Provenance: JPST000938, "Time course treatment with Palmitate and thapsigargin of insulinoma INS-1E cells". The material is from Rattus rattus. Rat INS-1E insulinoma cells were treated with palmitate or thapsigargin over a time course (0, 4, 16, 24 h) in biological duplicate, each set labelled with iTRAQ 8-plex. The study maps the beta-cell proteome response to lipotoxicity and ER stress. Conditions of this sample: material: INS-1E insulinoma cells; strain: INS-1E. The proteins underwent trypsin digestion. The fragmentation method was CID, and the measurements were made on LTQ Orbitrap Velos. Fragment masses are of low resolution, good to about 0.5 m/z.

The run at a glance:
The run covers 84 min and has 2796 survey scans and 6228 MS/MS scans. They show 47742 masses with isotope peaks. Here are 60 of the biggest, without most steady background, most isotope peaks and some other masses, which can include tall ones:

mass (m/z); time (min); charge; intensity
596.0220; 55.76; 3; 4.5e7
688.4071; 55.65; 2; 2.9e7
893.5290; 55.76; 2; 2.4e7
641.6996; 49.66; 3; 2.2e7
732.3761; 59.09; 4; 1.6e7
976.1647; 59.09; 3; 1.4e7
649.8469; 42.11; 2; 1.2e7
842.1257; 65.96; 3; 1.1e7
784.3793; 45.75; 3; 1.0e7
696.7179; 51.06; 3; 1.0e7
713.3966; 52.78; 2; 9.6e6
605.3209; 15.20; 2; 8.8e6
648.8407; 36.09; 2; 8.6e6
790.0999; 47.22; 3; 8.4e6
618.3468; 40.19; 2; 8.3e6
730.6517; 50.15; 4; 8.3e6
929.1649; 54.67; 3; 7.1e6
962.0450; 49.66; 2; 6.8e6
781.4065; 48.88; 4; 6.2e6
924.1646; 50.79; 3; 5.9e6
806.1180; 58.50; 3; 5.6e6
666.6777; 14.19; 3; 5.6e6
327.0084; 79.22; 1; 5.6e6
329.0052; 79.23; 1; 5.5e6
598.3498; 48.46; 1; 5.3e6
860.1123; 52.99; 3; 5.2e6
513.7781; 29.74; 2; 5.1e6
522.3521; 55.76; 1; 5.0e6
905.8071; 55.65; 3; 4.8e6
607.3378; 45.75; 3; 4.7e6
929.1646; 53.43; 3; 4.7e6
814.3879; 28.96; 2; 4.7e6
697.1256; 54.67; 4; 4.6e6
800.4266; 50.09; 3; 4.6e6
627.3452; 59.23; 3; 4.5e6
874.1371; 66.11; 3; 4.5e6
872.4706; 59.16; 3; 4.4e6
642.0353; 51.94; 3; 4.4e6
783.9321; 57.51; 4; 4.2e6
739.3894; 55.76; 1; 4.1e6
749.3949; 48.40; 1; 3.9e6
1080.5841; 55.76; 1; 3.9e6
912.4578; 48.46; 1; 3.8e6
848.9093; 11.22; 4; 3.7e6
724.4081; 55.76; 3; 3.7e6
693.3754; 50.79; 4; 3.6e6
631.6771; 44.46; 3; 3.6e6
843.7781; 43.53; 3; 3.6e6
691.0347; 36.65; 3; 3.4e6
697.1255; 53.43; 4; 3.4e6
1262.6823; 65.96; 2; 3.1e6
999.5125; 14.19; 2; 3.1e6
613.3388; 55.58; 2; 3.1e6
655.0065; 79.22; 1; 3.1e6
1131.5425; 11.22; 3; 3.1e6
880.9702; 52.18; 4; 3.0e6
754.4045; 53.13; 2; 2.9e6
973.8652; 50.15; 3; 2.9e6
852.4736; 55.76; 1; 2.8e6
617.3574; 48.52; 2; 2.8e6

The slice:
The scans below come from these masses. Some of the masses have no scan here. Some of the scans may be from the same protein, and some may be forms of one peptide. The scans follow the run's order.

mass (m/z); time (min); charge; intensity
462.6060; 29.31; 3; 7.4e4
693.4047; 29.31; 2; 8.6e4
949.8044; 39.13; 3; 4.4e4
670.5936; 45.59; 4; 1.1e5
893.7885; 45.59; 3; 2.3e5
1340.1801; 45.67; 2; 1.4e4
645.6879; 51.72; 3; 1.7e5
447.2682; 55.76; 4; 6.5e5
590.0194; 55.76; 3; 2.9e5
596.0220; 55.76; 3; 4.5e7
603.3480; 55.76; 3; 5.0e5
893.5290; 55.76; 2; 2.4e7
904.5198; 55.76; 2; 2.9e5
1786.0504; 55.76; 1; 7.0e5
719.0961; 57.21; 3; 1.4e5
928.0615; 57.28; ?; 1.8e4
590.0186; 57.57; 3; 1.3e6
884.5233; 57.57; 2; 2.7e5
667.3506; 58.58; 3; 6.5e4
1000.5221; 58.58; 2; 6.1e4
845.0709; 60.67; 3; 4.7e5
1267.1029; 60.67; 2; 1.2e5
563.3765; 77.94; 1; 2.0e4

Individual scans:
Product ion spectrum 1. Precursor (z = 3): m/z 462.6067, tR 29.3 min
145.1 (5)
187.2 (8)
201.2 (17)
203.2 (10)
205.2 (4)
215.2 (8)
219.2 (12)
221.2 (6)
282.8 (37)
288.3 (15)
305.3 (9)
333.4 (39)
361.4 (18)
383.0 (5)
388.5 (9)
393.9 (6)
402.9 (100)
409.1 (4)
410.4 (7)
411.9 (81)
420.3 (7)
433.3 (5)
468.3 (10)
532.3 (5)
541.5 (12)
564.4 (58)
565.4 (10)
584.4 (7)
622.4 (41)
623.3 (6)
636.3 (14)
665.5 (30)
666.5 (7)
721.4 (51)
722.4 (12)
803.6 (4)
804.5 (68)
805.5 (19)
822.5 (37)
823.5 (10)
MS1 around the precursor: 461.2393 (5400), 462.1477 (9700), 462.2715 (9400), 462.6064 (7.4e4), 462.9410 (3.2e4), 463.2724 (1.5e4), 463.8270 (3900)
Fragment assignments:
564.4 y_2+
282.8 y_2++
665.5 y_3+
333.4 y_3++
383.0 y_4++
420.3 b_1+
622.4 b_3+
721.4 b_4+
361.4 b_4++
822.5 b_5+
411.9 b_5++
468.3 b_6++
433.3 y_1-H2O+
804.5 b_5-H2O+
402.9 b_5-H2O++
565.4 y_2+ isotope
623.3 b_3+ isotope
666.5 y_3+ isotope
722.4 b_4+ isotope
805.5 b_5-H2O+ isotope
823.5 b_5+ isotope
Putative IDs: {"[+304.2054]-DSDVTLK[+304.2054]": "90%"}

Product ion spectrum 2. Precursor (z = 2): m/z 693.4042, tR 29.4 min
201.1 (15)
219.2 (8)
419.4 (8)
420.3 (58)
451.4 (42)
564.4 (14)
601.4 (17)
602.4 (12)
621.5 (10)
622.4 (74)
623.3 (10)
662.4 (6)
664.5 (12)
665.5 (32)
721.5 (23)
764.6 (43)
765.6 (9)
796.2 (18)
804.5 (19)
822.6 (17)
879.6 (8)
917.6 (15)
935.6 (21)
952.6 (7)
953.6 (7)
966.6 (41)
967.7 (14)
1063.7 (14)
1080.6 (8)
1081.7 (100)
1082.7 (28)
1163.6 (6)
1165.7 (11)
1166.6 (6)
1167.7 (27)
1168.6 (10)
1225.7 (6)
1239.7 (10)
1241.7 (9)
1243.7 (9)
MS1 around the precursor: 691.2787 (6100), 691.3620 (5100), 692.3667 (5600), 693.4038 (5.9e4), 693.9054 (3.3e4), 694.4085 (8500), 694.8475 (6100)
Same neutral mass as scan 1, at another charge and at about the same time. Recurring here: scan 1's b_1+, b_3+, b_4+, b_5+, y_2+ and y_3+.
Fragment assignments:
451.4 y_1+
564.4 y_2+
665.5 y_3+
764.6 y_4+
879.6 y_5+
966.6 y_6+
420.3 b_1+
622.4 b_3+
721.5 b_4+
822.6 b_5+
935.6 b_6+
804.5 b_5-H2O+
917.6 b_6-H2O+
623.3 b_3+ isotope
765.6 y_4+ isotope
967.7 y_6+ isotope
Putative IDs: {"[+304.2054]-DSDVTLK[+304.2054]": "99%"}

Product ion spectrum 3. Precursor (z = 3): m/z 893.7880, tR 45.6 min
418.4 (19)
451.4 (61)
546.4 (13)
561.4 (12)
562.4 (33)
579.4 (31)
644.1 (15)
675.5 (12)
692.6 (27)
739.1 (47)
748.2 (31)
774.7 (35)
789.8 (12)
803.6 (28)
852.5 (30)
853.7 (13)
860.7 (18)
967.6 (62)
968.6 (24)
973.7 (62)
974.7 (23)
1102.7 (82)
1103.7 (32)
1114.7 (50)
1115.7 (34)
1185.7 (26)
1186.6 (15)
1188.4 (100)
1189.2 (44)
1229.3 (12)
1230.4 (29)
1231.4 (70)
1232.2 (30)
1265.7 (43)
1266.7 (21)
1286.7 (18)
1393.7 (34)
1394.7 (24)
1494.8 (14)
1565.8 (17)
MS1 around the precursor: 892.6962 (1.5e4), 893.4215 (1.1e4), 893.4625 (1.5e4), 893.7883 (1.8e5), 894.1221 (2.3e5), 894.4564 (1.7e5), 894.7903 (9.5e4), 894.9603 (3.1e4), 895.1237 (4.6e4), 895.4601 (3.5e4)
Fragment assignments:
451.4 y_1+
579.4 y_2+
692.6 y_3+
852.5 y_4+
967.6 y_5+
1114.7 y_6+
1185.7 y_7+
1286.7 y_8+
644.1 y_8++
789.8 y_10++
418.4 b_1+
546.4 b_2+
803.6 b_4+
860.7 b_5+
973.7 b_6+
1102.7 b_7+
1265.7 b_8+
1393.7 b_9+
1494.8 b_10+
748.2 b_10++
1565.8 b_11+
561.4 y_2-H2O+
562.4 y_2-NH3+
739.1 b_10-H2O++
774.7 b_11-H2O++
675.5 b_3+ or y_3-NH3+
968.6 y_5+ isotope
974.7 b_6+ isotope
1103.7 b_7+ isotope
1115.7 y_6+ isotope
1186.6 y_7+ isotope
1266.7 b_8+ isotope
1394.7 b_9+ isotope
Putative IDs: {"[+304.2054]-IQEQGIEYQTAM[+15.9949]DC[+57.0215]LQK[+304.2054]": "99%"}

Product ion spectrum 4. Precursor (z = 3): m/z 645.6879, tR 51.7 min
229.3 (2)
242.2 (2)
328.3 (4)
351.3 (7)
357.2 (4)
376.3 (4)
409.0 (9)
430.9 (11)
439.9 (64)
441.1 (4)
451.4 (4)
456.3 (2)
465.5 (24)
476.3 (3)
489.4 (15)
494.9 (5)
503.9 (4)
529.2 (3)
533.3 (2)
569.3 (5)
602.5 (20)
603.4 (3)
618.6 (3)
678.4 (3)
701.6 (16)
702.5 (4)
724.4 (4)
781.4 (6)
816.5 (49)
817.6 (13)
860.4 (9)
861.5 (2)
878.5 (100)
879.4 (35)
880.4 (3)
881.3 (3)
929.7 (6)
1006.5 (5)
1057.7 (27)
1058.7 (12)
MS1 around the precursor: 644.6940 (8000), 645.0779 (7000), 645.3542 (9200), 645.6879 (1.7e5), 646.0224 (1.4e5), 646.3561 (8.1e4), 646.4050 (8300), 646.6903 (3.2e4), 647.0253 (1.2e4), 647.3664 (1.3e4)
Fragment assignments:
451.4 y_1+
781.4 y_4+
878.5 y_5+
439.9 y_5++
701.6 y_10++
1057.7 b_7+
529.2 b_7++
533.3 y_2-NH3+
860.4 y_5-H2O+
879.4 y_5+ isotope
1058.7 b_7+ isotope
Putative IDs: {"[+304.2054]-NDPSLPEPAC[+57.0215]VK[+304.2054]": "30%"}

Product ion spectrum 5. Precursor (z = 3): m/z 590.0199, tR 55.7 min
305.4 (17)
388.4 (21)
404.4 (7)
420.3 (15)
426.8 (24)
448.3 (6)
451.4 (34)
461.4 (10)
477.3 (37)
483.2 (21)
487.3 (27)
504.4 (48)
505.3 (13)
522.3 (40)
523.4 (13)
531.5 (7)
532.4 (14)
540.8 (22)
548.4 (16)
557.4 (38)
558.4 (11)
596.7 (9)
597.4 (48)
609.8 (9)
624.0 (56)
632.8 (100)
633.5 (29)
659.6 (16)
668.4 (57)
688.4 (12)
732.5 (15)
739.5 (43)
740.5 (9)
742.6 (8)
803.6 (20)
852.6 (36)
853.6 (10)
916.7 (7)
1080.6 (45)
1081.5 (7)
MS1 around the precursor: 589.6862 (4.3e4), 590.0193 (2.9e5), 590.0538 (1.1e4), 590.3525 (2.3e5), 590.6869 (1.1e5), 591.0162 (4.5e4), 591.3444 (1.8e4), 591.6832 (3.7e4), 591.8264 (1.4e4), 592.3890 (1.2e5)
Fragment assignments: none made
Putative IDs: unidentified

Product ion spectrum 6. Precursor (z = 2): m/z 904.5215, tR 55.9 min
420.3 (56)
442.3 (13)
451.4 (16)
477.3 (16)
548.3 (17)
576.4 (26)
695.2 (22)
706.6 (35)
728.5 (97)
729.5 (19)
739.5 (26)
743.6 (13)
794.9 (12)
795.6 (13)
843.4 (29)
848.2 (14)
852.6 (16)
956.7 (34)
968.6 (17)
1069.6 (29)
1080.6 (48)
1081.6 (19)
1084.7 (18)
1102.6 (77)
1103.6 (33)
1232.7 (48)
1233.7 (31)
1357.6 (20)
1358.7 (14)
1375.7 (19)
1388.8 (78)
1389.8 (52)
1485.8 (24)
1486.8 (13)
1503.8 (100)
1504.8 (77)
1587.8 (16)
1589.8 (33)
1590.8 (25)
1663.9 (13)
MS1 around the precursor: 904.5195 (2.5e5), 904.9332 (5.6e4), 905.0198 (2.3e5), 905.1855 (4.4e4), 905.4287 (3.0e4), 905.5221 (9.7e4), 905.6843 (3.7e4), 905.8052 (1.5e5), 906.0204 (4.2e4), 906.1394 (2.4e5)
Fragment assignments:
451.4 y_1+
706.6 y_4+
843.4 y_5+
956.7 y_6+
1069.6 y_7+
1232.7 y_8+
1388.8 y_10+
695.2 y_10++
420.3 b_1+
477.3 b_2+
576.4 b_3+
739.5 b_4+
852.6 b_5+
1102.6 b_7+
1357.6 b_10+
1084.7 b_7-H2O+
548.3 a_3+
1103.6 b_7+ isotope
1233.7 y_8+ isotope
1358.7 b_10+ isotope
1389.8 y_10+ isotope
Putative IDs: {"[+304.2054]-DGVYILDLAAK[+304.2054], carrying a sodium ion in place of a proton (+21.982 Da) at an undetermined site": "90%"}

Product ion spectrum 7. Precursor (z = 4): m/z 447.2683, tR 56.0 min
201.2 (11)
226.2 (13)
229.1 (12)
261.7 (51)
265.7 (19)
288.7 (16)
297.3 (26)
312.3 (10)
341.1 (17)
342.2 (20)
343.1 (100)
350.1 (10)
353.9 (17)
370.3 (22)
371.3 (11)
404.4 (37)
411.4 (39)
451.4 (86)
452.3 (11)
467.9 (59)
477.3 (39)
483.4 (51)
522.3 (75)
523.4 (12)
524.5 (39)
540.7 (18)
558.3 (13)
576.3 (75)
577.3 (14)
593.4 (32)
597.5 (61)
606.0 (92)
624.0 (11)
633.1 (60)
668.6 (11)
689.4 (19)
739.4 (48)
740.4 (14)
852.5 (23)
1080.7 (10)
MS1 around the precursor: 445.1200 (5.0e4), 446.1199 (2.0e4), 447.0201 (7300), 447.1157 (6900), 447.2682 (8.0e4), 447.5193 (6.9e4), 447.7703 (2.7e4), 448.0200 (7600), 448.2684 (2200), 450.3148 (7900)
Compared with scan 6, this peptide measures about 21.98 Da lighter. Shared peaks include that scan's b_2+, b_3+, b_4+, b_5+ and y_1+. Shifted by that mass: that scan's b_7+ to 1080.7.
Fragment assignments:
451.4 y_1+
226.2 y_1++
522.3 y_2+
261.7 y_2++
593.4 y_3+
297.3 y_3++
353.9 y_4++
411.4 y_5++
467.9 y_6++
524.5 y_7++
606.0 y_8++
477.3 b_2+
576.3 b_3+
739.4 b_4+
370.3 b_4++
852.5 b_5+
483.4 b_6++
1080.7 b_7+
540.7 b_7++
597.5 b_8++
633.1 b_9++
668.6 b_10++
689.4 y_4-NH3+
558.3 b_3-H2O+
624.0 b_9-H2O++
452.3 y_1+ isotope
523.4 y_2+ isotope
577.3 b_3+ isotope
740.4 b_4+ isotope
Putative IDs: {"[+304.2054]-DGVYILDLAAK[+304.2054]": "99%"}

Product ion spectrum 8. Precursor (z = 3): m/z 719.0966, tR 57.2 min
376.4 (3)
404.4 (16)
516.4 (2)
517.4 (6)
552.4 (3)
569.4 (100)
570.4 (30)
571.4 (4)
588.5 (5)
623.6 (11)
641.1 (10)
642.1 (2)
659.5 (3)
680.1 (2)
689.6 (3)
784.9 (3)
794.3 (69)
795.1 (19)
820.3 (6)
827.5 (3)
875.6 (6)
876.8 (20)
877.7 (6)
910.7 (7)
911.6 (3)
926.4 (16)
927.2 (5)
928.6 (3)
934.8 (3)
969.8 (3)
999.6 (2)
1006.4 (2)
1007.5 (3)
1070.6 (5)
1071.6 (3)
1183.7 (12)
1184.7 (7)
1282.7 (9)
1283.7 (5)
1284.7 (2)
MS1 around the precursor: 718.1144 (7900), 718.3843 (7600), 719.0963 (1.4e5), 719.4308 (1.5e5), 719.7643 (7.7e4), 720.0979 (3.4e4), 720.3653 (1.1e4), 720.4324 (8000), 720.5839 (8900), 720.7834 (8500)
Fragment assignments:
569.4 y_5+
910.7 y_8+
641.1 y_11++
820.3 y_15++
876.8 y_16++
404.4 b_1+
517.4 b_2+
588.5 b_3+
659.5 b_4+
875.6 b_6+
516.4 b_7++
623.6 b_9++
680.1 b_10++
794.3 b_12++
934.8 b_15++
552.4 y_5-NH3+
926.4 b_15-NH3++
376.4 a_1+
911.6 y_8+ isotope
Putative IDs: {"[+304.2054]-VIAATN[+0.9840]RVDILDPALLR": "98%"}

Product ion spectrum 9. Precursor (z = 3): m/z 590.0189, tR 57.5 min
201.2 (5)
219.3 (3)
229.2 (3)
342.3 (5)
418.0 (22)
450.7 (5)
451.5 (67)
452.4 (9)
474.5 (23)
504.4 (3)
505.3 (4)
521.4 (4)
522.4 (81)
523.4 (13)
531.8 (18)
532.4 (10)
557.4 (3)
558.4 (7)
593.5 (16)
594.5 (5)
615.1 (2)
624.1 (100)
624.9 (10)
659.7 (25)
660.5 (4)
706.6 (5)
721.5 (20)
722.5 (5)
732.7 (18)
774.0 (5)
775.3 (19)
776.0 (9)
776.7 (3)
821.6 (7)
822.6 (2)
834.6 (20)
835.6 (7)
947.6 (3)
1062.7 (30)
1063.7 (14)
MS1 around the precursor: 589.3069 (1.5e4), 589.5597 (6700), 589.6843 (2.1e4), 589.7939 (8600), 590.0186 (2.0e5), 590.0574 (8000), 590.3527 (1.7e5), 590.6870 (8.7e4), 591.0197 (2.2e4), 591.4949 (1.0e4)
Against scan 7, the neutral mass is about 18.01 Da lighter. The peaks in common include scan 7's y_1+, y_2+ and y_3+. Shifted by that mass, divided by the ion's charge: scan 7's b_3+ to 558.4, b_4+ to 721.5, b_5+ to 834.6, b_6++ to 474.5, b_7+ to 1062.7.
Fragment assignments:
451.5 y_1+
522.4 y_2+
593.5 y_3+
706.6 y_4+
821.6 y_5+
558.4 b_3+
721.5 b_4+
834.6 b_5+
418.0 b_5++
947.6 b_6+
474.5 b_6++
1062.7 b_7+
531.8 b_7++
624.1 b_9++
659.7 b_10++
504.4 y_2-H2O+
505.3 y_2-NH3+
615.1 b_9-H2O++
452.4 y_1+ isotope
523.4 y_2+ isotope
594.5 y_3+ isotope
722.5 b_4+ isotope
822.6 y_5+ isotope
835.6 b_5+ isotope
1063.7 b_7+ isotope
Putative IDs: {"[+304.2054]-D[-18.0106]GVYILDLAAK[+304.2054]": "85%"}

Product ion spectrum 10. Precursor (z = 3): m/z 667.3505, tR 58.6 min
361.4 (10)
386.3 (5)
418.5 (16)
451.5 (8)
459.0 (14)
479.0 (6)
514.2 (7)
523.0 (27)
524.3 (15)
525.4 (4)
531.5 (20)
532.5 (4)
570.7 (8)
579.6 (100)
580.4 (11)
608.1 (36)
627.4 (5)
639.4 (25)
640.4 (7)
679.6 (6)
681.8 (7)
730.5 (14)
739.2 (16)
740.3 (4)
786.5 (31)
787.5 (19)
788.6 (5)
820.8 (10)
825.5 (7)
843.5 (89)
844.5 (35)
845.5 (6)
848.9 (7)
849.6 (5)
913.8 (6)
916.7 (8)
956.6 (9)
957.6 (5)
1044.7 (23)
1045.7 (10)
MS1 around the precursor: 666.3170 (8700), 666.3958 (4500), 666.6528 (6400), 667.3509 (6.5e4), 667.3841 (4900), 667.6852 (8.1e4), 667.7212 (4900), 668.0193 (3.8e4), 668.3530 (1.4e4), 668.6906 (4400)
Fragment assignments:
361.4 y_3+
524.3 y_4+
639.4 y_5+
786.5 y_6+
843.5 y_7+
956.6 y_8+
479.0 y_8++
418.5 b_1+
531.5 b_2+
730.5 b_4+
916.7 b_6+
459.0 b_6++
1044.7 b_7+
523.0 b_7++
579.6 b_8++
608.1 b_9++
681.8 b_10++
739.2 b_11++
820.8 b_12++
913.8 b_14++
825.5 y_7-H2O+
514.2 b_7-H2O++
570.7 b_8-H2O++
525.4 y_4+ isotope
532.5 b_2+ isotope
640.4 y_5+ isotope
844.5 y_7+ isotope
957.6 y_8+ isotope
1045.7 b_7+ isotope
Putative IDs: {"[+304.2054]-LIQAGEQLGFDYGER": "99%"}

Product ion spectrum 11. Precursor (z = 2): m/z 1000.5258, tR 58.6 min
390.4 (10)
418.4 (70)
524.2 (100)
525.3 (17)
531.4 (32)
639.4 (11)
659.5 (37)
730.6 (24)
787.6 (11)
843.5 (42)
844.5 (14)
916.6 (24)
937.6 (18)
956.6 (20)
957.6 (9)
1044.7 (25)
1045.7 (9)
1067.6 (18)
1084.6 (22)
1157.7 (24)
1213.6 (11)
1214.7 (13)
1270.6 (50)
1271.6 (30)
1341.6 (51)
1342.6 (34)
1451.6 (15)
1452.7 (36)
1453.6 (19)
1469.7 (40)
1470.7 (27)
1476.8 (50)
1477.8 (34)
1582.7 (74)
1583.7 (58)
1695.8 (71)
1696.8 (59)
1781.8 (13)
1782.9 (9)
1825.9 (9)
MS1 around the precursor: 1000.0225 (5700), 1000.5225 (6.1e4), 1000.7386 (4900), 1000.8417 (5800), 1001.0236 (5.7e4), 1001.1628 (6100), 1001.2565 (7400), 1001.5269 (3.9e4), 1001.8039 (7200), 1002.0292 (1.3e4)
The same neutral mass as scan 10, in a different charge state and at about the same time. Recurring here: scan 10's b_2+, b_4+, b_6+, b_7+, y_4+, y_5+, y_7+ and y_8+.
Fragment assignments:
524.2 y_4+
639.4 y_5+
843.5 y_7+
956.6 y_8+
1084.6 y_9+
1213.6 y_10+
1270.6 y_11+
1341.6 y_12+
1469.7 y_13+
1582.7 y_14+
418.4 b_1+
531.4 b_2+
659.5 b_3+
730.6 b_4+
787.6 b_5+
916.6 b_6+
1044.7 b_7+
1157.7 b_8+
1214.7 b_9+
1476.8 b_11+
1825.9 b_14+
1067.6 y_9-NH3+
1451.6 y_13-H2O+
390.4 a_1+
525.3 y_4+ isotope
844.5 y_7+ isotope
957.6 y_8+ isotope
1045.7 b_7+ isotope
1271.6 y_11+ isotope
1342.6 y_12+ isotope
1470.7 y_13+ isotope
1477.8 b_11+ isotope
1583.7 y_14+ isotope
Putative IDs: {"[+304.2054]-LIQAGEQLGFDYGER": "99%"}

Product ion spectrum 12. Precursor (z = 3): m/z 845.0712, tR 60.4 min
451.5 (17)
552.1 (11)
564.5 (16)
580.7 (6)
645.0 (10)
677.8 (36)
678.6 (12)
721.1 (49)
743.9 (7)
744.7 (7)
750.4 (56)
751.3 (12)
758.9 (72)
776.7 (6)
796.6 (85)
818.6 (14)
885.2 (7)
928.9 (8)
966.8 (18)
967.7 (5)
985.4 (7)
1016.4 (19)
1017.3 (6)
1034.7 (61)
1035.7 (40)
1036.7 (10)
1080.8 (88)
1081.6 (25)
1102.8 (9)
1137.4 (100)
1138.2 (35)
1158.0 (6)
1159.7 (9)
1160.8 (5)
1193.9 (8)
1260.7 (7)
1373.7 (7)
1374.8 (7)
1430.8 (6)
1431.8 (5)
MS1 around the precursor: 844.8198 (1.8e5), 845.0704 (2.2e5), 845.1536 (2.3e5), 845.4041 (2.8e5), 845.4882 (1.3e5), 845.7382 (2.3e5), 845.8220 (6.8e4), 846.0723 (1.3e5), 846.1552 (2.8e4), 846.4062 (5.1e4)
Fragment assignments:
743.9 b_11++
885.2 b_14++
966.8 b_15++
1016.4 b_16++
1080.8 b_17++
1137.4 b_18++
1193.9 b_19++
564.5 b_3-H2O+
Putative IDs: {"[+304.2054]-GYGPDGHFGM[+15.9949]FPANYVELIE": "90%"}

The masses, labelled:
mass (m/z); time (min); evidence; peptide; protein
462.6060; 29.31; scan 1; [+304.2054]-DSDVTLK[+304.2054]; Ehmt1
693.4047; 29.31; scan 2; [+304.2054]-DSDVTLK[+304.2054]; Ehmt1
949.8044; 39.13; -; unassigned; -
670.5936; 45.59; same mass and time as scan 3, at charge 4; [+304.2054]-IQEQGIEYQTAM[+15.9949]DC[+57.0215]LQK[+304.2054]; Akap9
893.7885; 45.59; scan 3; [+304.2054]-IQEQGIEYQTAM[+15.9949]DC[+57.0215]LQK[+304.2054]; Akap9
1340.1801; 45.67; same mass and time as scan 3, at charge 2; [+304.2054]-IQEQGIEYQTAM[+15.9949]DC[+57.0215]LQK[+304.2054]; Akap9
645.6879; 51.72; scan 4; [+304.2054]-NDPSLPEPAC[+57.0215]VK[+304.2054] (only a guess); -
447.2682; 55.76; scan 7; [+304.2054]-DGVYILDLAAK[+304.2054]; Acly
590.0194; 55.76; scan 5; unassigned; -
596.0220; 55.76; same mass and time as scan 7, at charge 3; [+304.2054]-DGVYILDLAAK[+304.2054]; Acly
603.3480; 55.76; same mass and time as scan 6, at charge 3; [+304.2054]-DGVYILDLAAK[+304.2054] and a sodium ion in place of a proton (+21.982 Da), position not fixed by the fragments; Acly
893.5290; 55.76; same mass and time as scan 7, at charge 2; [+304.2054]-DGVYILDLAAK[+304.2054]; Acly
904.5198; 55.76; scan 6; [+304.2054]-DGVYILDLAAK[+304.2054] + a sodium ion in place of a proton (+21.982 Da) (site open); Acly
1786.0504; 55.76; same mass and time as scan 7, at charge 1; [+304.2054]-DGVYILDLAAK[+304.2054]; Acly
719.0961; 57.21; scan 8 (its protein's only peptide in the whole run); [+304.2054]-VIAATN[+0.9840]RVDILDPALLR; Psmc3 (rests on one peptide)
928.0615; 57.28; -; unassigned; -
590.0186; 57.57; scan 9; [+304.2054]-D[-18.0106]GVYILDLAAK[+304.2054]; Acly
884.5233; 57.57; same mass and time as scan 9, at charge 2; [+304.2054]-D[-18.0106]GVYILDLAAK[+304.2054]; Acly
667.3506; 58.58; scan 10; [+304.2054]-LIQAGEQLGFDYGER; Ehmt1
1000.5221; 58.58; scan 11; [+304.2054]-LIQAGEQLGFDYGER; Ehmt1
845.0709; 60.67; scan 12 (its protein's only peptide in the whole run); [+304.2054]-GYGPDGHFGM[+15.9949]FPANYVELIE; Dbnl (rests on one peptide)
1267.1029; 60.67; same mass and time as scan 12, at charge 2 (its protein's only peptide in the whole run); [+304.2054]-GYGPDGHFGM[+15.9949]FPANYVELIE; Dbnl (rests on one peptide)
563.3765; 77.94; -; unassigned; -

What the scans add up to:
- Scans 1, 2, 10 and 11: 2 peptides of Euchromatic histone lysine methyltransferase 1 (Ehmt1, A0A8I6AB09, Rattus norvegicus). These scans cover residues 1090-1096 and 1359-1373 of its 1426 residues.